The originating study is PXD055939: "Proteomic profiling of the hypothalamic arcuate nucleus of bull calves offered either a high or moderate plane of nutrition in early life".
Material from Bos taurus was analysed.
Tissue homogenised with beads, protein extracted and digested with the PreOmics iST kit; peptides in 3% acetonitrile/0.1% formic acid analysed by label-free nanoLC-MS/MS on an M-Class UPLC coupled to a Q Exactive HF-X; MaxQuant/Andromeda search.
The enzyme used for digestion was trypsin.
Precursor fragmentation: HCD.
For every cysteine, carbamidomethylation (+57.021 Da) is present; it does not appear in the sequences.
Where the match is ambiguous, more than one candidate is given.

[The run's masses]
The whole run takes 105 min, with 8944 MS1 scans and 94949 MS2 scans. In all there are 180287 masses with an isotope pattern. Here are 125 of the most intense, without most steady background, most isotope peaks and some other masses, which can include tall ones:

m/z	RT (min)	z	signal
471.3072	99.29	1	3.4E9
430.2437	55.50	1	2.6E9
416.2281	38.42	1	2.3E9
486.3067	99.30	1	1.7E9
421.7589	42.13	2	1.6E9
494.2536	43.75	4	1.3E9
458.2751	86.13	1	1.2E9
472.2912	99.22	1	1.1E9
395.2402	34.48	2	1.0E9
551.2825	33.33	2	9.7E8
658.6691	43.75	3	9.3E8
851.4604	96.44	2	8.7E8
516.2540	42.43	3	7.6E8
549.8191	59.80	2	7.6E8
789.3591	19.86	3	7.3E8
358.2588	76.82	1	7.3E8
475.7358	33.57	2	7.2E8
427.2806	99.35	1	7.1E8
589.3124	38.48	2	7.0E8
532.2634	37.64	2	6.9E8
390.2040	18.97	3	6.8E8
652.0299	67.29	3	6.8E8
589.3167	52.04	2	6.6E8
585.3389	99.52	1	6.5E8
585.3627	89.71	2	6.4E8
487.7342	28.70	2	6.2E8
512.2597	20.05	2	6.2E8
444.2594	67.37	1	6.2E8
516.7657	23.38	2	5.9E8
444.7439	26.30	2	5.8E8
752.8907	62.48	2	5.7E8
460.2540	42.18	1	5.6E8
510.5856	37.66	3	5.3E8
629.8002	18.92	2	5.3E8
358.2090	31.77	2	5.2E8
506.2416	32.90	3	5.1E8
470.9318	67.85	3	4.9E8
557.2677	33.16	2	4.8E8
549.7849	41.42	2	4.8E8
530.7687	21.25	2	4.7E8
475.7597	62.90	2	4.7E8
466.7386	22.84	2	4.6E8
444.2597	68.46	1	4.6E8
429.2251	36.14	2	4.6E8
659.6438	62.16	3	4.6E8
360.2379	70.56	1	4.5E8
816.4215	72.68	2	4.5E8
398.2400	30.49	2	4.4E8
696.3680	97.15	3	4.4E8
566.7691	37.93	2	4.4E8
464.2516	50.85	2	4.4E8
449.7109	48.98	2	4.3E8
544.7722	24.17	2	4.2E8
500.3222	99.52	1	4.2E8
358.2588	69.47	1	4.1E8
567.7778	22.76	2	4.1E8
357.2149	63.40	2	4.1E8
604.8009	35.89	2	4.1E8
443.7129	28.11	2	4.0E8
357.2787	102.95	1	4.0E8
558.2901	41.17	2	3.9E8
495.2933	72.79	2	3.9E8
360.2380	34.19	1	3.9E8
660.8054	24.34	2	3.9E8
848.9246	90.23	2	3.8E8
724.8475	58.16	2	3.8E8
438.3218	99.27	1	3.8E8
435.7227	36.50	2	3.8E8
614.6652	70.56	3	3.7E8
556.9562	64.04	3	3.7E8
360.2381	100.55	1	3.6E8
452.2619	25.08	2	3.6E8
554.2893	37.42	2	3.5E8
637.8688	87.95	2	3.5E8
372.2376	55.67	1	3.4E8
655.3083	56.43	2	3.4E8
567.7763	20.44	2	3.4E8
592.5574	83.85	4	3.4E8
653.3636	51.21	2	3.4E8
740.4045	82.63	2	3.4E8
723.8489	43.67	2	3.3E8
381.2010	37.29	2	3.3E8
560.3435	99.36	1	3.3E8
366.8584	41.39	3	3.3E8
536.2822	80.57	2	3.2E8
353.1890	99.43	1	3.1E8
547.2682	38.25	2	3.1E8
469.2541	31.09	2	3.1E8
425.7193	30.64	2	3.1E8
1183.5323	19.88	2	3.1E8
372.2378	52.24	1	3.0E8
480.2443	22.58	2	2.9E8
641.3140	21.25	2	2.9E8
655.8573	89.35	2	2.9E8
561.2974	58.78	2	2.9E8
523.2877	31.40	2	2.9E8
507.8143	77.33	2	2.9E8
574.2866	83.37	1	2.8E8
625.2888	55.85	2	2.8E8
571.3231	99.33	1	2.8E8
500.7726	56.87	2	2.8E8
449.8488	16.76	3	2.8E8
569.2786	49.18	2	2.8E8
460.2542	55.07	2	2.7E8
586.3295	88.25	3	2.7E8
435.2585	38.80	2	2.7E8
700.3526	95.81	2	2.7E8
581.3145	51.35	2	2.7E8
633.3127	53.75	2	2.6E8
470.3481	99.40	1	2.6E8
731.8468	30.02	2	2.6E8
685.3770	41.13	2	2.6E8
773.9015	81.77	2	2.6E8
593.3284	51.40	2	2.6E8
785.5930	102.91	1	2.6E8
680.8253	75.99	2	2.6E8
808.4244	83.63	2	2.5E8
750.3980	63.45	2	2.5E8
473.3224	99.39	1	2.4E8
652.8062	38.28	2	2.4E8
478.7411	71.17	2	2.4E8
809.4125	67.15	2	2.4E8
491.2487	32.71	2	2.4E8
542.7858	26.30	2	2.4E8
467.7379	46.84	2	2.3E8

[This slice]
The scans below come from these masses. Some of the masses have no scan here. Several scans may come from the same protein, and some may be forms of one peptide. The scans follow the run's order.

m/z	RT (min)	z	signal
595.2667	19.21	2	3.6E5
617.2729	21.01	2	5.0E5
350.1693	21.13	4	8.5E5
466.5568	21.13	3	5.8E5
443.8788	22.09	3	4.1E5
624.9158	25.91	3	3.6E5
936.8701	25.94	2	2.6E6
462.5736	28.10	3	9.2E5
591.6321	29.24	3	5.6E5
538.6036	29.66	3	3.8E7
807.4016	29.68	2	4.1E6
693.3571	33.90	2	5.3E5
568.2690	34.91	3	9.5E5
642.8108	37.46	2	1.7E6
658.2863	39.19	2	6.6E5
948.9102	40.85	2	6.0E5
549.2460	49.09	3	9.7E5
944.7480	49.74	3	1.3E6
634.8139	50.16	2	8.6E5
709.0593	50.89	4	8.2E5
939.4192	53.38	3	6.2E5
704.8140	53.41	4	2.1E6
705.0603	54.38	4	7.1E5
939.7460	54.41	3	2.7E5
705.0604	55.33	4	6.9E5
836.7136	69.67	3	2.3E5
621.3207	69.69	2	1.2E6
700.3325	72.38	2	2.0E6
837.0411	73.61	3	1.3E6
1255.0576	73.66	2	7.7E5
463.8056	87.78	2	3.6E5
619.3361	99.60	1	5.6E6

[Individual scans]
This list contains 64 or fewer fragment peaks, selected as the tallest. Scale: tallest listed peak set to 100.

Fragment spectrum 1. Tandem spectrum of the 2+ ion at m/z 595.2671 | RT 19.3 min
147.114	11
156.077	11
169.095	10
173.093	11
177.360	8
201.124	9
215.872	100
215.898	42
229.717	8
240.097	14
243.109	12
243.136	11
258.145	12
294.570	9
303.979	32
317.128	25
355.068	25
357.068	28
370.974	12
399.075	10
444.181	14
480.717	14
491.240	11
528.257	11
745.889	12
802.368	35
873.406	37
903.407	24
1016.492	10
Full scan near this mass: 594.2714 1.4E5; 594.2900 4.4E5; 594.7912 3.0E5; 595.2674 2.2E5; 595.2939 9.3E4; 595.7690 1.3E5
Top hit: MGQAGSTISNSH (confidence 90%)
Protein: Gap junction alpha-1 protein (GJA1, P18246)
Fragment annotation:
- y1, 156.077
- y2, 243.109
- b3, 317.128
- y4, 444.181
- y8, 802.368
- y9, 873.406

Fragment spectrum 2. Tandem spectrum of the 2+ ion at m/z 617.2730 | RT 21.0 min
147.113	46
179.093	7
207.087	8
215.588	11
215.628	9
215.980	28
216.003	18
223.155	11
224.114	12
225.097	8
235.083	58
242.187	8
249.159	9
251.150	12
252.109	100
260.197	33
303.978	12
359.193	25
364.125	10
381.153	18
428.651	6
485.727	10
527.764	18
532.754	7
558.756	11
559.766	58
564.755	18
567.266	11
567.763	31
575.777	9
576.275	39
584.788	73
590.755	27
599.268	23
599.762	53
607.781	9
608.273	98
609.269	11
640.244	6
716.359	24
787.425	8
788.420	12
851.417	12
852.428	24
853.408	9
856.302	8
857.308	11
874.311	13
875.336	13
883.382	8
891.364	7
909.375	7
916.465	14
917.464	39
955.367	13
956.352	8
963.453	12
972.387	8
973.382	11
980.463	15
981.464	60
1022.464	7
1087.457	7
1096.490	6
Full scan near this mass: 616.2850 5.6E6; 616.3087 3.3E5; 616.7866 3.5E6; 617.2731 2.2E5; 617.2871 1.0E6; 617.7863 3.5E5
Top hit: HSSVDYADPDK (confidence 95%)
Protein: Caveolin-2 (CAV2, Q66WT7)
Fragment annotation:
- y1, 147.113
- b2-H2O, 207.087
- b2, 225.097
- y3, 359.193
- precursor-H2O²⁺, 608.273
- b8, 875.336
- b9, 972.387
- y10, 1096.490

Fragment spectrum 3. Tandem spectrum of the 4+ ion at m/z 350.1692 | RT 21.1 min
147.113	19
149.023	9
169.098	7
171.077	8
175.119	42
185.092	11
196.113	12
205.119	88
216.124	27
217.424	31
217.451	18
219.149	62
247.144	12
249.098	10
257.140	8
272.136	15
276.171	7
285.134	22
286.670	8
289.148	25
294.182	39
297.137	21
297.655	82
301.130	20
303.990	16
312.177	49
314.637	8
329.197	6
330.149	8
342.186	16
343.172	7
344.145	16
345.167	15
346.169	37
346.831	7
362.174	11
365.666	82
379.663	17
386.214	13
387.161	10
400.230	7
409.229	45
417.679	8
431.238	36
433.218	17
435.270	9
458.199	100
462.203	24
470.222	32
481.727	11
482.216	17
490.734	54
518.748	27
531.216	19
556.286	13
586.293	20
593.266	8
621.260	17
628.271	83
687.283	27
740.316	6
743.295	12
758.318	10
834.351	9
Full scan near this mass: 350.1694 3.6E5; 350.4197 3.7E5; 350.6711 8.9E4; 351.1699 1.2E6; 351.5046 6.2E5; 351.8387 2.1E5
Top hit: FVDPGSDRDPHR (confidence 99%)
Protein: Caveolin-2 (CAV2, Q66WT7)
Fragment annotation:
- y1, 175.119
- y3²⁺, 205.119
- a2, 219.149
- b2, 247.144
- y2, 312.177
- y9³⁺, 346.169
- b3, 362.174
- DRD internal, 387.161
- y3, 409.229
- y8²⁺, 470.222
- y9²⁺, 518.748
- PGSDRD internal, 628.271

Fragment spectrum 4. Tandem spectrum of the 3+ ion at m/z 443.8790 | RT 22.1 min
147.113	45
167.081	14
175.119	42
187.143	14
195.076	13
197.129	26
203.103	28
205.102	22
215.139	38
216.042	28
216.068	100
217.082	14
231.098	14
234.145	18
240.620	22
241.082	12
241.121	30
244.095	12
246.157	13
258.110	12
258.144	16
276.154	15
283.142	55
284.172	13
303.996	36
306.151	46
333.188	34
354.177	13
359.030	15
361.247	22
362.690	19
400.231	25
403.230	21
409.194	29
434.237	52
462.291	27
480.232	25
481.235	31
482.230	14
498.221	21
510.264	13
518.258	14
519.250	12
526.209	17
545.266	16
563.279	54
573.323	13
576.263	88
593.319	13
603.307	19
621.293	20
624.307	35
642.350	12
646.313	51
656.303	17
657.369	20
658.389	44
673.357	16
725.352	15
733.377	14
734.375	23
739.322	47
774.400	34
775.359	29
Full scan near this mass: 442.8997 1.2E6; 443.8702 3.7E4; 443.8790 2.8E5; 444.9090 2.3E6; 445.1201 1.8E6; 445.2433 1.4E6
Top hit: LDHCLQETSAR (confidence 90%)
Protein: GH3 domain containing (GHDC, F1MRP0)
Fragment annotation:
- y1, 175.119
- y2, 246.157
- y3, 333.188
- y4, 434.237
- b4, 526.209
- y5-H2O, 545.266
- y5, 563.279
Probably mixed in: RDHALLEEQSK (3+), giving y1 147.113, y2 234.145, b3 409.194, b4 480.232, b5 593.319, y6 733.377

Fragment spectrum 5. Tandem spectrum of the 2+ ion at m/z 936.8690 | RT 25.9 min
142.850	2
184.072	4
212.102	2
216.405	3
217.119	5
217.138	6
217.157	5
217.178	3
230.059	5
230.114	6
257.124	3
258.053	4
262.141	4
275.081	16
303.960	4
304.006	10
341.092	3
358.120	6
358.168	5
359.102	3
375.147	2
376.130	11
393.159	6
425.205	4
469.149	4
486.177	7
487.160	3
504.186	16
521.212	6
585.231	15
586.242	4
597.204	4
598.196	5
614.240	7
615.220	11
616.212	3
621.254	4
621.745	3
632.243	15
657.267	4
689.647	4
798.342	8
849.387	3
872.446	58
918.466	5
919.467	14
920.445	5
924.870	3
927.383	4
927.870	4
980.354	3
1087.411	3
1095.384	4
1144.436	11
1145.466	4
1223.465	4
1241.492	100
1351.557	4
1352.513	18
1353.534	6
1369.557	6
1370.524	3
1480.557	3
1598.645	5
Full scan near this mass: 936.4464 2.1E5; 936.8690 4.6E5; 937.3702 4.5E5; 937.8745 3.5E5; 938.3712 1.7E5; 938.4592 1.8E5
Top hit: CNTQQPGCENVCYDK (confidence 99%)
Protein: Gap junction alpha-1 protein (GJA1, P18246)
Fragment annotation:
- TQ-H2O internal, 212.102
- TQ internal, 230.114
- QQ internal, 257.124
- b2-NH3, 258.053
- y2, 262.141
- b2, 275.081
- b3-H2O, 358.120
- b3-NH3, 359.102
- b3, 376.130
- y3, 425.205
- b4-H2O, 486.177
- b4-NH3, 487.160
- b4, 504.186
- y4, 585.231
- b5-H2O, 614.240
- b5-NH3, 615.220
- y10²⁺, 621.254
- b5, 632.243
- PGCENV internal, 657.267
- y6, 798.342
- y7, 927.383
- precursor-H2O²⁺, 927.870
- y8, 1087.411
- y9, 1144.436
- y10-H2O, 1223.465
- y10, 1241.492
- y11-H2O, 1351.557
- y11-NH3, 1352.513
- y11, 1369.557
- y12-NH3, 1480.557
- y13, 1598.645

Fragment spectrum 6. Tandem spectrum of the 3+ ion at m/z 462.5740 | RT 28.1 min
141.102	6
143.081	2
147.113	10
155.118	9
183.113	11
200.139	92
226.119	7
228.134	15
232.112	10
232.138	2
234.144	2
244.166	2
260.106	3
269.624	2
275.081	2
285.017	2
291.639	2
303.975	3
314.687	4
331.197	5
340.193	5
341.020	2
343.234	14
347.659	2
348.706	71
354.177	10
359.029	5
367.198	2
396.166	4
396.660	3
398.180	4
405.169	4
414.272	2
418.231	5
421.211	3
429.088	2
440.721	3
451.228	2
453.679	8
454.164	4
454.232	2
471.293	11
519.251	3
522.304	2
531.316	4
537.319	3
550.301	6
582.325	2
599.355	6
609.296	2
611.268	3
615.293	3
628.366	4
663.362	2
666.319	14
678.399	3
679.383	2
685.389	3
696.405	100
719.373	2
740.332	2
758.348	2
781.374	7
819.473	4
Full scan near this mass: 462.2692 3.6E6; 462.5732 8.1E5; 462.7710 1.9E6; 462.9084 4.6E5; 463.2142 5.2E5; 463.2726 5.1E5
Top hit: PYHTTTGPLSPSK (confidence 90%)
Protein: Gap junction alpha-1 protein (GJA1, P18246)
Fragment annotation:
- y1, 147.113
- y2, 234.144
- b5-H2O²⁺, 291.639
- y6²⁺, 314.687
- y3, 331.197
- b3, 398.180
- y4, 418.231
- b10-H2O²⁺, 519.251
- y5, 531.316
- y6, 628.366
- y7, 685.389
- b7-H2O, 740.332
- b7, 758.348

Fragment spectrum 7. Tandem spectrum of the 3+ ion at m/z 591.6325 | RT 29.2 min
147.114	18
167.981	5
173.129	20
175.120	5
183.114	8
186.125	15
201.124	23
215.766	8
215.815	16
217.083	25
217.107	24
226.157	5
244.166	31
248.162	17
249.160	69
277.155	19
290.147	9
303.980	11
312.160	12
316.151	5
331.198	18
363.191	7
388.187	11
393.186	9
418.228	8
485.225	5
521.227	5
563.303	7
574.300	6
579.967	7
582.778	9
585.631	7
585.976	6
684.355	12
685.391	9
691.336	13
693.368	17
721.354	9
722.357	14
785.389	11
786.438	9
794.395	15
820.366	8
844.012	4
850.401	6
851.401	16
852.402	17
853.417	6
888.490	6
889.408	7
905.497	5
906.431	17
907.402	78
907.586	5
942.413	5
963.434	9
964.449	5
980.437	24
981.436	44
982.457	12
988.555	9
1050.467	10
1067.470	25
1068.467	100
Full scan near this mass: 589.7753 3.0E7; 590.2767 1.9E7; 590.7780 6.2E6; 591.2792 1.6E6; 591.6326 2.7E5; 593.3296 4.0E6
Relative to scan 6, this peptide measures about 387.18 Da heavier. Recurring here: that scan's y1, y3, y4 and y7.
Top hit: GKSDPYHTTTGPLSPSK (confidence 98%)
Protein: Gap junction alpha-1 protein (GJA1, P18246)
Fragment annotation:
- y1, 147.114
- b2, 186.125
- y3, 331.198
- b4, 388.187
- b7²⁺, 393.186
- y4, 418.228
- b9-H2O²⁺, 485.225
- y11²⁺, 563.303
- precursor-H2O³⁺, 585.631
- y13-H2O²⁺, 684.355
- y7, 685.391
- y13²⁺, 693.368
- y15-H2O²⁺, 785.389
- y8, 786.438
- y15²⁺, 794.395
- y10, 988.555

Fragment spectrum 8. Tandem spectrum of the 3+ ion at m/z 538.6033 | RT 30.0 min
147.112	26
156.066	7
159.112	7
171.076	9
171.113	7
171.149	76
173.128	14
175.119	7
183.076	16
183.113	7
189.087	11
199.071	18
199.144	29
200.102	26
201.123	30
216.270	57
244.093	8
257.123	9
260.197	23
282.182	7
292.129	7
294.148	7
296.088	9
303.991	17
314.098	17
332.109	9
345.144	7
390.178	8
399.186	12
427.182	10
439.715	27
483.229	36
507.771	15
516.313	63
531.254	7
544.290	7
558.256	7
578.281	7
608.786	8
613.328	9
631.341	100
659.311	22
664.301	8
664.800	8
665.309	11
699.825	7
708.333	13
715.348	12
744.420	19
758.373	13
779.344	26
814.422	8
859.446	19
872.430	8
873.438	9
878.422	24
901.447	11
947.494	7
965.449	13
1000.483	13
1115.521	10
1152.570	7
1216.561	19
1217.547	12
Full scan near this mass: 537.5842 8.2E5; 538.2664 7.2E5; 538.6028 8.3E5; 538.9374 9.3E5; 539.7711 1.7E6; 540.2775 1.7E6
Top hit: VVAQTDGANVDM(ox)HLK (confidence 99%)
Protein: Gap junction alpha-1 protein (GJA1, P18246)
Fragment annotation:
- y1, 147.112
- a2, 171.149
- b2, 199.144
- DGA internal, 244.093
- y2, 260.197
- y4, 544.290
- y10²⁺, 558.256
- y11²⁺, 608.786
- y5, 659.311
- y12-NH3²⁺, 664.301
- y12-NH3²⁺ isotope, 664.800
- y13-NH3²⁺, 699.825
- y13²⁺, 708.333
- y7, 872.430
- y7 isotope, 873.438
- y9, 1000.483
- y10, 1115.521
- y11-CH4SO, 1152.570
- y11, 1216.561
- b12, 1217.547

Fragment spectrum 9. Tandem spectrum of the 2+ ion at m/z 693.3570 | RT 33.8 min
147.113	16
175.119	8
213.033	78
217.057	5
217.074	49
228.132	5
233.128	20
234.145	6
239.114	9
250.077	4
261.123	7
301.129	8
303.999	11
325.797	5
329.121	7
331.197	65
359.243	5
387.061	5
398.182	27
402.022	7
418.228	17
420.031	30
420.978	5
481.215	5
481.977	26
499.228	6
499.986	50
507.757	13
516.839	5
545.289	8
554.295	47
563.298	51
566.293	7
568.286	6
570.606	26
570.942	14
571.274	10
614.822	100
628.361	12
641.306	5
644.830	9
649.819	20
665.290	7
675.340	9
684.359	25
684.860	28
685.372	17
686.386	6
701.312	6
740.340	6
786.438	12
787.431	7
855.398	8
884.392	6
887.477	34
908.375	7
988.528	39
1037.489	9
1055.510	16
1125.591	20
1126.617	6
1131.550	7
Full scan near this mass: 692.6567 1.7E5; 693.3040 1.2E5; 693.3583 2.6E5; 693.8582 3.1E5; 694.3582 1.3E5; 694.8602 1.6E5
Same neutral mass as scan 6, in a different charge state, but 6 min later. Recurring here: scan 6's b3, y1, y2, y3, y4 and y6.
Top hit: PYHTTTGPLSPSK (confidence 99%)
Protein: Gap junction alpha-1 protein (GJA1, P18246)
Fragment annotation:
- y1, 147.113
- a2, 233.128
- y2, 234.145
- HT internal, 239.114
- b2, 261.123
- YH internal, 301.129
- y3, 331.197
- b3, 398.182
- y4, 418.228
- b4-H2O, 481.215
- b4, 499.228
- y11-H2O²⁺, 554.295
- y11²⁺, 563.298
- y6, 628.361
- y12²⁺, 644.830
- precursor-H2O²⁺, 684.359
- precursor-H2O²⁺ isotope, 684.860
- b7-H2O, 740.340
- y8, 786.438
- b8, 855.398
- y9, 887.477
- y10, 988.528
- b10, 1055.510
- y11, 1125.591

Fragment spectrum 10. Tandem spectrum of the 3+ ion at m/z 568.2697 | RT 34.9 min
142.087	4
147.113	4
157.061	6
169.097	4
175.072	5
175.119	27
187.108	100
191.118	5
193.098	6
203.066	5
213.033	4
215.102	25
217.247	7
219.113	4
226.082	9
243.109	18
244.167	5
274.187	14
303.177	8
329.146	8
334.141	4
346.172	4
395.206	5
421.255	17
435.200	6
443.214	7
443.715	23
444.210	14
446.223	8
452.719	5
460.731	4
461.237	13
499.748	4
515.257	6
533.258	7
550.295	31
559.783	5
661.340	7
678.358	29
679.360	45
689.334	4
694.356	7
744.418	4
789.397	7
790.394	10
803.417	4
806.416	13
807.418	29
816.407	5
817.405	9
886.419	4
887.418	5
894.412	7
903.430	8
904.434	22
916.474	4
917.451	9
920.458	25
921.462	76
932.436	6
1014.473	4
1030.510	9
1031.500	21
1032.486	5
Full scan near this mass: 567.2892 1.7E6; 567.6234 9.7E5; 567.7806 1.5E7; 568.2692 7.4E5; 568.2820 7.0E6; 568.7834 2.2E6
Top hit: SDPYHTTTGPLSPSKD (confidence 50%)
Protein: Gap junction alpha-1 protein (GJA1, P18246), if the peptide is right
Fragment annotation:
- a2, 175.072
- b2, 203.066
- y4-NH3²⁺, 215.102
- y4, 446.223
- y5, 533.258

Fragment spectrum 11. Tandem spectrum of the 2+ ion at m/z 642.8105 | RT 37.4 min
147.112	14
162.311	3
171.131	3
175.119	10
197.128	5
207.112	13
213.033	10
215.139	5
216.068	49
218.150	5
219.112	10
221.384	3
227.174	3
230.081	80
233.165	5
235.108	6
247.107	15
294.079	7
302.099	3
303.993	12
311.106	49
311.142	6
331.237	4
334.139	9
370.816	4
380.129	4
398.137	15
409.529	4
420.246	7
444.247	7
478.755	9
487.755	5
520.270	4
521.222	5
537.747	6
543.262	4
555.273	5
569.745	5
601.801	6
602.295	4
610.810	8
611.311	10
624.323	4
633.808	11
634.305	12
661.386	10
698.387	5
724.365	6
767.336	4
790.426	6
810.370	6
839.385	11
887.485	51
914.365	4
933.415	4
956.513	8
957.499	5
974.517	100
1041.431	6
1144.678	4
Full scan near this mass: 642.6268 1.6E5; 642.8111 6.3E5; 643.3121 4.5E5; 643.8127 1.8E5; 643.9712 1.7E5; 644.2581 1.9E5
Top hit: YM(ox)SPEQLSSVK (confidence 99%)
Protein: Interferon-induced, double-stranded RNA-activated protein kinase (EIF2AK2, F6Q5B6)
Fragment annotation:
- y1, 147.112
- b2-CH4SO, 247.107
- b2, 311.106
- b3-CH4SO, 334.139
- b3-H2O, 380.129
- b3, 398.137
- y4, 420.246
- y8²⁺, 444.247
- y9-H2O²⁺, 478.755
- y9²⁺, 487.755
- PEQLS internal, 555.273
- precursor-CH4SO²⁺, 610.810
- precursor-CH4SO²⁺ isotope, 611.311
- precursor-H2O²⁺, 633.808
- precursor-NH3²⁺, 634.305
- y6, 661.386
- y7, 790.426
- y8, 887.485
- y9-H2O, 956.513
- y9-NH3, 957.499
- y9, 974.517

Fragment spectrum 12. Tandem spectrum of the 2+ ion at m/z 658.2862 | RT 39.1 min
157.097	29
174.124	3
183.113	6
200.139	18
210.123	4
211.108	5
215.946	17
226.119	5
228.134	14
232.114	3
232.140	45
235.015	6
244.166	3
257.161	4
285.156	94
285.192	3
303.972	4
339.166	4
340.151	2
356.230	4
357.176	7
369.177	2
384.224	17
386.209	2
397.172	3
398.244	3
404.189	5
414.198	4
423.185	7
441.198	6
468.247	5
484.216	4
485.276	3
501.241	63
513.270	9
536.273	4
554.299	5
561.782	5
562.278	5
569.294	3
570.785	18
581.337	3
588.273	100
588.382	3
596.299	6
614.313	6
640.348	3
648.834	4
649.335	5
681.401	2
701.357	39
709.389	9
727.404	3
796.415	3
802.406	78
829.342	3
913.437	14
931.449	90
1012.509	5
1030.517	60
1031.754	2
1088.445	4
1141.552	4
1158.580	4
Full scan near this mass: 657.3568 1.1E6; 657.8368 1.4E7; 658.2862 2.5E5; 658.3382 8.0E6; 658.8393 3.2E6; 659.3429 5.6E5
Top hit: NLCVTYEECK (confidence 80%)
Protein: Interferon-induced, double-stranded RNA-activated protein kinase (EIF2AK2, F6Q5B6), if the peptide is right
Fragment annotation:
- a2, 200.139
- b2-H2O, 210.123
- b2-NH3, 211.108
- b2, 228.134
- b5, 588.273
- y6, 829.342
- y8, 1088.445
Probably mixed in: GVQVETISPGDGR (2+), giving b2 157.097, y2 232.140, b3 285.156, b4 384.224, y4 404.189, y5 501.241, b5 513.270, b6 614.313, y7 701.357, b7 727.404, y8 802.406, y9 931.449, y10 1030.517, y11 1158.580

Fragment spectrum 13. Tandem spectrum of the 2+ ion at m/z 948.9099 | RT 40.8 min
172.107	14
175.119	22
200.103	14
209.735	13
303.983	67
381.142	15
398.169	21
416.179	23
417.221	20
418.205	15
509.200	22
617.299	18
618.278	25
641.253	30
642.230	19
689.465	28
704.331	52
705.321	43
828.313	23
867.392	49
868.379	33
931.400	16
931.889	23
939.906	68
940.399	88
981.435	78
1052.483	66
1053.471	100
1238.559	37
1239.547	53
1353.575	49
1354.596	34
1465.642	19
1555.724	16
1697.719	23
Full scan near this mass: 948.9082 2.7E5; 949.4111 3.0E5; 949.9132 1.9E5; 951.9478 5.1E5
Top hit: QASEQN(deam)WANYSAEQNR (confidence 90%)
Protein: Gap junction alpha-1 protein (GJA1, P18246)
Fragment annotation:
- a2, 172.107
- y1, 175.119
- b2, 200.103
- b4-H2O, 398.169
- b4, 416.179
- y3, 417.221
- y5, 617.299
- b6-H2O, 641.253
- b6-NH3, 642.230
- y6, 704.331
- b7-NH3, 828.313
- y7, 867.392
- precursor-H2O²⁺, 939.906
- precursor-NH3²⁺, 940.399
- y8, 981.435
- y9, 1052.483
- y10, 1238.559
- y11, 1353.575
- y14, 1697.719

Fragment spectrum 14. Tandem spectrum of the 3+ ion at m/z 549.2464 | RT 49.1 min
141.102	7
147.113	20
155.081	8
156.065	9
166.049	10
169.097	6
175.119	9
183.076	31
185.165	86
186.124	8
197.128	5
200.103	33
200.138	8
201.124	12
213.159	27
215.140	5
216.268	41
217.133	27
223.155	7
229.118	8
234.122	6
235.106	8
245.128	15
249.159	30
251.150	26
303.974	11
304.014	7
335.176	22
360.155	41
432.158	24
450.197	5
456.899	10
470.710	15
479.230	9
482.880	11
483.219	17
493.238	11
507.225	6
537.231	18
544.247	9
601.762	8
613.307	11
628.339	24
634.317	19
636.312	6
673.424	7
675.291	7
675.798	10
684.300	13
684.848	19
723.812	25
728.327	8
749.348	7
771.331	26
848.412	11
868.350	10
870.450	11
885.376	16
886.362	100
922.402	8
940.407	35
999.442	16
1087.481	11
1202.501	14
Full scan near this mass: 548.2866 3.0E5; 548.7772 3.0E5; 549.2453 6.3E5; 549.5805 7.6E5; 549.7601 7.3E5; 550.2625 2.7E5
Top hit: AQPFDFPDDHQNSK (confidence 99%)
Protein: Gap junction alpha-1 protein (GJA1, P18246)
Fragment annotation:
- y1, 147.113
- b2-NH3, 183.076
- b2, 200.103
- PFD internal, 360.155
- y8²⁺, 470.710
- y12³⁺, 482.880
- PFDF internal, 507.225
- y9²⁺, 544.247
- y10²⁺, 601.762
- y5, 613.307
- y11²⁺, 675.291
- y11²⁺ isotope, 675.798
- y12²⁺, 723.812
- y6, 728.327
- y8-H2O, 922.402
- y8, 940.407
- y9, 1087.481
- y10, 1202.501

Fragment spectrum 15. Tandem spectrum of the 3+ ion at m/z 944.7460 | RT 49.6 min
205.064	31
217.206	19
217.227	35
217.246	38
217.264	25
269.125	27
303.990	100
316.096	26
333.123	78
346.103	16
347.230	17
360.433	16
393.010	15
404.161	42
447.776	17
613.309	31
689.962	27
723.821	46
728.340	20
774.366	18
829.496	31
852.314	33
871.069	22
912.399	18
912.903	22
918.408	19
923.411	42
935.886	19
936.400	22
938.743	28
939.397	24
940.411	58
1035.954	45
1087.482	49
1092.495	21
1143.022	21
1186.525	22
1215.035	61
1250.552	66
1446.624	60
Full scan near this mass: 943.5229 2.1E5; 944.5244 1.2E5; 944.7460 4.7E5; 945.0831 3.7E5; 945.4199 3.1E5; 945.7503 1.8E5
Compared with scan 14, the neutral mass is about 1186.50 Da heavier. Recurring here: that scan's y5, y6, y8, y9 and y12²⁺.
Top hit: M(ox)GQAGSTISNSHAQPFDFPDDHQNSK (confidence 90%)
Protein: Gap junction alpha-1 protein (GJA1, P18246)
Fragment annotation:
- b2, 205.064
- b3-CH4SO, 269.125
- b3-NH3, 316.096
- b3, 333.123
- b4, 404.161
- y5, 613.309
- y12²⁺, 723.821
- y6, 728.340
- precursor-CH4SO³⁺, 923.411
- precursor-H2O³⁺, 938.743
- y8, 940.411
- y18²⁺, 1035.954
- y9, 1087.482
- y19²⁺, 1092.495
- y20²⁺, 1143.022
- y21²⁺, 1186.525
- y22²⁺, 1215.035
- y23²⁺, 1250.552
- y12, 1446.624

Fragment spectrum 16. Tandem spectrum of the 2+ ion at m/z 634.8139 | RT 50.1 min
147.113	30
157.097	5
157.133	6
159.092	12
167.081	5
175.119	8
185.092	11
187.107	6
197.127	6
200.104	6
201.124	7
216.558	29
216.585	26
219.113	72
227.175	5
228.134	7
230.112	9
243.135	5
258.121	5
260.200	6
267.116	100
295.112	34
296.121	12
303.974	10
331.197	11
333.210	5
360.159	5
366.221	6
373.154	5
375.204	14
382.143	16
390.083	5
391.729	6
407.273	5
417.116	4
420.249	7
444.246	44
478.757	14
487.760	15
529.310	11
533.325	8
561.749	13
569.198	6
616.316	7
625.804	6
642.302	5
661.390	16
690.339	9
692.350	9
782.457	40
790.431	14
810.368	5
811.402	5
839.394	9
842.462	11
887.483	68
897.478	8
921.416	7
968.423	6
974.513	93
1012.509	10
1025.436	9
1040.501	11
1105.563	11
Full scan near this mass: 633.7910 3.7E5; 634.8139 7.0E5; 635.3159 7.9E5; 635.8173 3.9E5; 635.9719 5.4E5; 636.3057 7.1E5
Against scan 11, this peptide measures about 15.99 Da lighter. Shared peaks include scan 11's y1, y4, y6, y7, y8, y8²⁺, y9 and y9²⁺. Moved by the same mass: scan 11's b2 to 295.112, b3 to 382.143.
Top hit: YMSPEQLSSVK (confidence 99%)
Protein: Interferon-induced, double-stranded RNA-activated protein kinase (EIF2AK2, F6Q5B6)
Fragment annotation:
- y1, 147.113
- SP-CO internal, 157.097
- SP-H2O internal, 167.081
- SP internal, 185.092
- SV internal, 187.107
- LS internal, 201.124
- a2, 267.116
- b2, 295.112
- y6²⁺, 331.197
- y3, 333.210
- b3, 382.143
- y4, 420.249
- y8²⁺, 444.246
- y9-H2O²⁺, 478.757
- y9²⁺, 487.760
- y5, 533.325
- precursor-H2O²⁺, 625.804
- y6, 661.390
- y7, 790.431
- y8, 887.483
- y9, 974.513
- y10, 1105.563

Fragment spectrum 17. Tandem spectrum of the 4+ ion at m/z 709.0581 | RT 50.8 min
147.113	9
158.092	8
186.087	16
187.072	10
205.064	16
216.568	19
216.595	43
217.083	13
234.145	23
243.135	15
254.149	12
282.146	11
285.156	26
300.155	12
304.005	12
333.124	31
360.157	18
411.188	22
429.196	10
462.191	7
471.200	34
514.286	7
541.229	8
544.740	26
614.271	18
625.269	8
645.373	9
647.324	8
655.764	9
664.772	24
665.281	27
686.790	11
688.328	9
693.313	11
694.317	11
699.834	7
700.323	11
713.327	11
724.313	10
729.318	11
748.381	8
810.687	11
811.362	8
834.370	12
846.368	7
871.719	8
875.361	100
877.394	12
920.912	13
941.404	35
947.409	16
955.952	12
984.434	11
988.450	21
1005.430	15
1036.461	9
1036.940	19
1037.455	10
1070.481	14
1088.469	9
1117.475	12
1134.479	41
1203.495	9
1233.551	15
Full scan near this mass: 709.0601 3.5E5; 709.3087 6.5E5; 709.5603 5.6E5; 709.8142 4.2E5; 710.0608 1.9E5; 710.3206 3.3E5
Compared with scan 15, this peptide measures about 0.99 Da heavier. The peaks in common include scan 15's b2 and b3. Shifted by that mass, divided by the ion's charge: that scan's y6 to 729.318, y8 to 941.404, y9 to 1088.469, y12²⁺ to 724.313, y18²⁺ to 1036.461.
Top hit: M(ox)GQAGSTISNSHAQPFDFPDDHQN(deam)SK (confidence 75%); else M(ox)GQAGSTISNSHAQPFDFPDDHQ(deam)NSK (confidence 15%)
Too few site-determining ions to place the modification firmly.
Protein: Gap junction alpha-1 protein (GJA1, P18246)
Fragment annotation (top candidate):
- y1, 147.113
- b2, 205.064
- y2, 234.145
- b3, 333.124
- PFD internal, 360.157
- y8-H2O²⁺, 462.191
- y8²⁺, 471.200
- y9²⁺, 544.740
- y12²⁺, 724.313
- y6, 729.318
- y22³⁺, 810.687
- y23³⁺, 834.370
- y8, 941.404
- y18²⁺, 1036.461
- y9, 1088.469
- y10, 1203.495

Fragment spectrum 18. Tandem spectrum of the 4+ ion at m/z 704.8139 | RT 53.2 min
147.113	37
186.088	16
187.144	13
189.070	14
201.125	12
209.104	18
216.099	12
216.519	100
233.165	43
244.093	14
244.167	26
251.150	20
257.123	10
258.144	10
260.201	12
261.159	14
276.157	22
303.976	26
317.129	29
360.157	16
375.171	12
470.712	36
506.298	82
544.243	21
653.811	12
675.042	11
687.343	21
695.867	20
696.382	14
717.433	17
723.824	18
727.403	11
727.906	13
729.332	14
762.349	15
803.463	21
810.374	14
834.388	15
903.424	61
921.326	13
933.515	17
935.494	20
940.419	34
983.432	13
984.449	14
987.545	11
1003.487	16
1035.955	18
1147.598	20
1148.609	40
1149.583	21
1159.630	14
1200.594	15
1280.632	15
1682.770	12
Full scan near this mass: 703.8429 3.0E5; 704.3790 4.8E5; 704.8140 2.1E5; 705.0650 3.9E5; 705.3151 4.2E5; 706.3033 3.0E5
Against scan 15, the neutral mass is about 15.99 Da lighter. Shared peaks include scan 15's y8, y12²⁺ and y18²⁺. Shifted by that mass: scan 15's b2 to 189.070, b3 to 317.129.
Top hit: MGQAGSTISNSHAQPFDFPDDHQNSK (confidence 90%)
Protein: Gap junction alpha-1 protein (GJA1, P18246)
Fragment annotation:
- y1, 147.113
- b2, 189.070
- AGS internal, 216.099
- b3, 317.129
- PFD internal, 360.157
- y8²⁺, 470.712
- y9²⁺, 544.243
- y12²⁺, 723.824
- b8-NH3, 729.332
- y20³⁺, 762.349
- y22³⁺, 810.374
- y8, 940.419
- y17-H2O²⁺, 983.432
- y18²⁺, 1035.955

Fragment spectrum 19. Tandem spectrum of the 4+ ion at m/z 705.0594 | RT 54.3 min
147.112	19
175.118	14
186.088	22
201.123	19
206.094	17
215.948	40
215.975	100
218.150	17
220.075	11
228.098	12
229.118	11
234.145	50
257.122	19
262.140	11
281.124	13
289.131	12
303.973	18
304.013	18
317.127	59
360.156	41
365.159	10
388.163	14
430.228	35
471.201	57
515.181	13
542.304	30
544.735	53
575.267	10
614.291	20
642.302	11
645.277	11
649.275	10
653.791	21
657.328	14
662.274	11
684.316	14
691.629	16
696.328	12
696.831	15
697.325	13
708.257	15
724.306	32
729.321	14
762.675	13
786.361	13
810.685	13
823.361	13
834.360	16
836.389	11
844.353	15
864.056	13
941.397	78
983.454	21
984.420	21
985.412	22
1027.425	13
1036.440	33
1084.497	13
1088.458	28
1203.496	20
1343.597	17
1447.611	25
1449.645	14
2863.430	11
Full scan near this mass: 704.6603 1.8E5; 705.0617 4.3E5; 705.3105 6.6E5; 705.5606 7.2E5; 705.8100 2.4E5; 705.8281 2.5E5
Against scan 18, the neutral mass is about 0.98 Da heavier. Recurring here: that scan's b3 and y1. Moved by the same mass, divided by the ion's charge: that scan's y8 to 941.397, y8²⁺ to 471.201, y9²⁺ to 544.735, y12²⁺ to 724.306, y18²⁺ to 1036.440.
Top hit: MGQAGSTISNSHAQPFDFPDDHQN(deam)SK (confidence 85%); else MGQAGSTISNSHAQPFDFPDDHQ(deam)NSK (confidence 10%)
Too few site-determining ions to place the modification firmly.
Protein: Gap junction alpha-1 protein (GJA1, P18246)
Fragment annotation (top candidate):
- y1, 147.112
- GQ internal, 186.088
- IS internal, 201.123
- y2, 234.145
- GQA internal, 257.122
- a3, 289.131
- b3, 317.127
- PFD internal, 360.156
- y6²⁺, 365.159
- b4, 388.163
- y8²⁺, 471.201
- y9²⁺, 544.735
- y5, 614.291
- y17³⁺, 662.274
- PDDHQN(deam) internal, 708.257
- y12²⁺, 724.306
- y6, 729.321
- y20³⁺, 762.675
- y22³⁺, 810.685
- y23³⁺, 834.360
- y7, 844.353
- y8, 941.397
- y17-NH3²⁺, 984.420
- y18-H2O²⁺, 1027.425
- y18²⁺, 1036.440
- y9, 1088.458
- y10, 1203.496
- y25²⁺, 1343.597
- y12, 1447.611
- b15-H2O, 1449.645

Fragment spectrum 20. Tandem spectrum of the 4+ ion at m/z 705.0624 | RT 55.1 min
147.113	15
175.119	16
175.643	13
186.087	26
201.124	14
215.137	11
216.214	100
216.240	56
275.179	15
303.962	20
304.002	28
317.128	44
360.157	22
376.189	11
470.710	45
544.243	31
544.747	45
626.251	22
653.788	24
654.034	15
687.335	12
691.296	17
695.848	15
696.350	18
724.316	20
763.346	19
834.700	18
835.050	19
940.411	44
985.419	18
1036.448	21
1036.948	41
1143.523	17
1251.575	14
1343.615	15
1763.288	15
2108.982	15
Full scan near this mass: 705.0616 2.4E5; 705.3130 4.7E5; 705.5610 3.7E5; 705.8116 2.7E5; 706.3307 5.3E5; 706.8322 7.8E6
Top hit: MGQAGSTISN(deam)SHAQPFDFPDDHQNSK (confidence 35%); else MGQAGSTISNSHAQ(deam)PFDFPDDHQNSK (confidence 10%); else MGQAGSTISNSHAQPFDFPDDHQNSK as its M+1 isotope (confidence 5%)
Protein: Gap junction alpha-1 protein (GJA1, P18246), if the peptide is right
Fragment annotation (top candidate):
- y1, 147.113
- b3, 317.128
- PFD internal, 360.157
- y8²⁺, 470.710
- y9²⁺, 544.243
- y18³⁺, 691.296
- y8, 940.411
- y18²⁺, 1036.448
- b20-NH3²⁺, 1036.948

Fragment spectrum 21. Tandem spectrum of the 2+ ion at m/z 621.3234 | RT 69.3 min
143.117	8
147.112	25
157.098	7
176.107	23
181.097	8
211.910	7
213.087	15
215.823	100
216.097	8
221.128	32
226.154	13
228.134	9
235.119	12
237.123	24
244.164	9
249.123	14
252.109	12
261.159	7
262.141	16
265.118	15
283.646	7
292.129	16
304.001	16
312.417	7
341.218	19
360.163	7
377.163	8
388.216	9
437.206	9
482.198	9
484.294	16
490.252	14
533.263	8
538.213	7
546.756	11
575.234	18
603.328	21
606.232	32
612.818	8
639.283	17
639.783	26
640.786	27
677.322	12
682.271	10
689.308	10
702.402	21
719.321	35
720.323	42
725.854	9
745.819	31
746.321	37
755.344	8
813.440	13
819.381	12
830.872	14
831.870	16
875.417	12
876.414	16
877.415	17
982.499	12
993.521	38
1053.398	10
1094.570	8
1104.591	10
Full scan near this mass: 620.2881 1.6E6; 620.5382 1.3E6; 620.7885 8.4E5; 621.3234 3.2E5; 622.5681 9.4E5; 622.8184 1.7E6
Top hit: FTYQVIIDDK (confidence 99%)
Protein: Interferon-induced, double-stranded RNA-activated protein kinase (EIF2AK2, F6Q5B6)
Fragment annotation:
- y1, 147.112
- a2, 221.128
- b2, 249.123
- y2, 262.141
- QVI internal, 341.218
- y3, 377.163
- y4, 490.252
- y5, 603.328
- precursor-NH3²⁺, 612.818
- y6, 702.402
- y7-NH3, 813.440
- y8, 993.521
- y9, 1094.570

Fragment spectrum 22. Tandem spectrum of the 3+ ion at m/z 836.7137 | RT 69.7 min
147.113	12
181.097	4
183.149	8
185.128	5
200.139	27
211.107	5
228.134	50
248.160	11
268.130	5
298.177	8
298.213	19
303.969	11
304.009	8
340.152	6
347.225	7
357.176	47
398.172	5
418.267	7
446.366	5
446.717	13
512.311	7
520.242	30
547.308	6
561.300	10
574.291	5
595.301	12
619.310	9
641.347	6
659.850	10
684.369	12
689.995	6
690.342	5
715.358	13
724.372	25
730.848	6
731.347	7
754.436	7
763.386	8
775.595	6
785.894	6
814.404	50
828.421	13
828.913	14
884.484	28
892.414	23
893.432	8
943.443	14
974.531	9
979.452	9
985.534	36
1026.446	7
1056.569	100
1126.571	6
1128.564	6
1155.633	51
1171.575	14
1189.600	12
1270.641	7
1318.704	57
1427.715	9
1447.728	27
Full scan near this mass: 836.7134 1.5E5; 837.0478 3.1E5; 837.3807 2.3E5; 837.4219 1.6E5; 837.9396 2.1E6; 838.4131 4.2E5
Top hit: YAYFNGCSSPTAPLSPM(ox)SPPGYK (confidence 90%)
Protein: Gap junction alpha-1 protein (GJA1, P18246)
Fragment annotation:
- y1, 147.113
- b3, 398.172
- y8²⁺, 446.717
- y5, 561.300
- y11²⁺, 595.301
- y8, 892.414
- y9, 979.452
- y11-H2O, 1171.575
- y11, 1189.600

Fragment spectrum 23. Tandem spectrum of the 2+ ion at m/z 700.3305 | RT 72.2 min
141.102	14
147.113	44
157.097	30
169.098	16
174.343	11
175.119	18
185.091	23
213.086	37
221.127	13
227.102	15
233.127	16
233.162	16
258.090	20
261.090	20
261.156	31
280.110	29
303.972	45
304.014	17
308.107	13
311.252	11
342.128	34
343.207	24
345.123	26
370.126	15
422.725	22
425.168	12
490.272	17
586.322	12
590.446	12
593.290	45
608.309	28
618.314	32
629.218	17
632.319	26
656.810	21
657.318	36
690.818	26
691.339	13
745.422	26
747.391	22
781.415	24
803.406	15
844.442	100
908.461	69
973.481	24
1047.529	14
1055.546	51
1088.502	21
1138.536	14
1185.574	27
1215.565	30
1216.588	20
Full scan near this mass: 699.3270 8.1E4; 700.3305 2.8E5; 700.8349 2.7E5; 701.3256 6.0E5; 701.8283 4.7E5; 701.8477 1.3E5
Top hit: SPCFYIEELNK (confidence 99%)
Protein: Interferon-induced, double-stranded RNA-activated protein kinase (EIF2AK2, F6Q5B6)
Fragment annotation:
- y1, 147.113
- a2, 157.097
- b2, 185.091
- y2, 261.156
- b3, 345.123
- y5, 632.319
- y10²⁺, 656.810
- precursor-H2O²⁺, 691.339
- y6, 745.422
- y7, 908.461
- y8, 1055.546
- y9, 1215.565
Probably mixed in: DTPDEPWAFPAR (2+), giving y1 175.119, y3 343.207, y6 747.391, y7 844.442, y8 973.481, y10 1185.574

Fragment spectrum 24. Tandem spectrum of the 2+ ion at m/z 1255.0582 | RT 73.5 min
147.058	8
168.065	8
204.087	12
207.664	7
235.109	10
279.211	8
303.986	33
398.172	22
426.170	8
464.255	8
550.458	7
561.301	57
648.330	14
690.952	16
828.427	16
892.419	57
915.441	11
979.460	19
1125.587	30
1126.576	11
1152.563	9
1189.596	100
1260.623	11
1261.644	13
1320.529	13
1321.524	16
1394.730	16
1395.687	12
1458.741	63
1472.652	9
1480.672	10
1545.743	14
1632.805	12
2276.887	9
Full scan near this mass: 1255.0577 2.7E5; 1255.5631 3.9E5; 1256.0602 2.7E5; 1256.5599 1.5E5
Relative to scan 22, this peptide measures about 0.98 Da heavier. Shared peaks include scan 22's b3, y5, y8, y9 and y11.
Top hit: YAYFN(deam)GCSSPTAPLSPM(ox)SPPGYK (confidence 90%)
Protein: Gap junction alpha-1 protein (GJA1, P18246)
Fragment annotation:
- b2, 235.109
- b3, 398.172
- YFN(deam) internal, 426.170
- y4, 464.255
- y5, 561.301
- y6, 648.330
- y8-CH4SO, 828.427
- y8, 892.419
- y9, 979.460
- y11, 1189.596
- y12, 1260.623
- b12, 1320.529
- b12 isotope, 1321.524
- y14-CH4SO, 1394.730
- y14, 1458.741
- y15, 1545.743
- y16, 1632.805

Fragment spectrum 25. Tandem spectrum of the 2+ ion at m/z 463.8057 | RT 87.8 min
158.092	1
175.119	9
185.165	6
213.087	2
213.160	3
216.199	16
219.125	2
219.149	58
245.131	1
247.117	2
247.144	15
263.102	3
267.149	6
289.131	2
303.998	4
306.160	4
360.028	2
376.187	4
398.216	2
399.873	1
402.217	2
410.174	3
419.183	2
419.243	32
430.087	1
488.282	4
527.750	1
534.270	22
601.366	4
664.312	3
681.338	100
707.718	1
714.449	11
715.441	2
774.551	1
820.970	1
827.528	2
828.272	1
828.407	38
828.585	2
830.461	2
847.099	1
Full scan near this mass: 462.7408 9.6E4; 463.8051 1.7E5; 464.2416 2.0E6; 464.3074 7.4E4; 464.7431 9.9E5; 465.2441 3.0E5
Top hit: VLLLEALR (confidence 90%)
Protein: GH3 domain containing (GHDC, F1MRP0)
Fragment annotation:
- y1-NH3, 158.092
- y1, 175.119
- a2, 185.165
- b2, 213.160
- y4, 488.282
- y5, 601.366
- y6, 714.449
- y7, 827.528

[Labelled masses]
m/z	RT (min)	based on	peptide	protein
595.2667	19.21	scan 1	MGQAGSTISNSH	GJA1
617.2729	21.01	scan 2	HSSVDYADPDK	CAV2
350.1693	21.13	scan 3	FVDPGSDRDPHR	CAV2
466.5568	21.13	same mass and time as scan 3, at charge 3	FVDPGSDRDPHR	CAV2
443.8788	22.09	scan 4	LDHCLQETSAR	GHDC
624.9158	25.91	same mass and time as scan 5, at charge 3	CNTQQPGCENVCYDK	GJA1
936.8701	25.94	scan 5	CNTQQPGCENVCYDK	GJA1
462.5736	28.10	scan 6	PYHTTTGPLSPSK	GJA1
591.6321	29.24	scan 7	GKSDPYHTTTGPLSPSK	GJA1
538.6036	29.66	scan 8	VVAQTDGANVDM(ox)HLK	GJA1
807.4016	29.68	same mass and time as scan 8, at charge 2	VVAQTDGANVDM(ox)HLK	GJA1
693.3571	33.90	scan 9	PYHTTTGPLSPSK	GJA1
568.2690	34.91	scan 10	SDPYHTTTGPLSPSKD (uncertain)	GJA1, if the peptide is right
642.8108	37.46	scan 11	YM(ox)SPEQLSSVK	EIF2AK2
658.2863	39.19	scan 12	NLCVTYEECK (uncertain)	EIF2AK2, if the peptide is right
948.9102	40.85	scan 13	QASEQN(deam)WANYSAEQNR	GJA1
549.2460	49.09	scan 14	AQPFDFPDDHQNSK	GJA1
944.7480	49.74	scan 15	M(ox)GQAGSTISNSHAQPFDFPDDHQNSK	GJA1
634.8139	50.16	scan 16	YMSPEQLSSVK	EIF2AK2
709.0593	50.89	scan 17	M(ox)GQAGSTISNSHAQPFDFPDDHQN(deam)SK (site uncertain)	GJA1
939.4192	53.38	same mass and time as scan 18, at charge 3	MGQAGSTISNSHAQPFDFPDDHQNSK	GJA1
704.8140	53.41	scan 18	MGQAGSTISNSHAQPFDFPDDHQNSK	GJA1
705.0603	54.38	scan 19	MGQAGSTISNSHAQPFDFPDDHQN(deam)SK (site uncertain)	GJA1
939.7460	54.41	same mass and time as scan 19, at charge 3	MGQAGSTISNSHAQPFDFPDDHQN(deam)SK (site uncertain)	GJA1
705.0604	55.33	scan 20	MGQAGSTISN(deam)SHAQPFDFPDDHQNSK (only a guess)	GJA1, if the peptide is right
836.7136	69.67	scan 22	YAYFNGCSSPTAPLSPM(ox)SPPGYK	GJA1
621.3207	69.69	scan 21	FTYQVIIDDK	EIF2AK2
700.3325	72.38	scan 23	SPCFYIEELNK	EIF2AK2
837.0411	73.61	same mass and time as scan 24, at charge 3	YAYFN(deam)GCSSPTAPLSPM(ox)SPPGYK	GJA1
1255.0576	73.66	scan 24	YAYFN(deam)GCSSPTAPLSPM(ox)SPPGYK	GJA1
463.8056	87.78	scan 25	VLLLEALR	GHDC
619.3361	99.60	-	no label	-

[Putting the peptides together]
- Scans 1, 5, 6, 7, 8, 9, 13, 14, 15, 17, 18, 19, 22 and 24: 9 peptides of Gap junction alpha-1 protein (GJA1, P18246). These scans cover residues 54-68, 115-129, 243-259, 266-288 and 305-346 of its 383 residues. Scans 10 and 20 may belong here too.
- Scans 2 and 3: 2 peptides of Caveolin-2 (CAV2, Q66WT7). These scans cover residues 22-44 of its 162 residues.
- Scans 4 and 25: 2 peptides of GH3 domain containing (GHDC, F1MRP0). These scans cover residues 183-190 and 463-473 of its 534 residues.
- Scans 11, 16, 21 and 23: 3 peptides of Interferon-induced, double-stranded RNA-activated protein kinase (EIF2AK2, F6Q5B6). These scans cover residues 6-16, 41-50 and 441-451 of its 538 residues. Scan 12 may belong here too.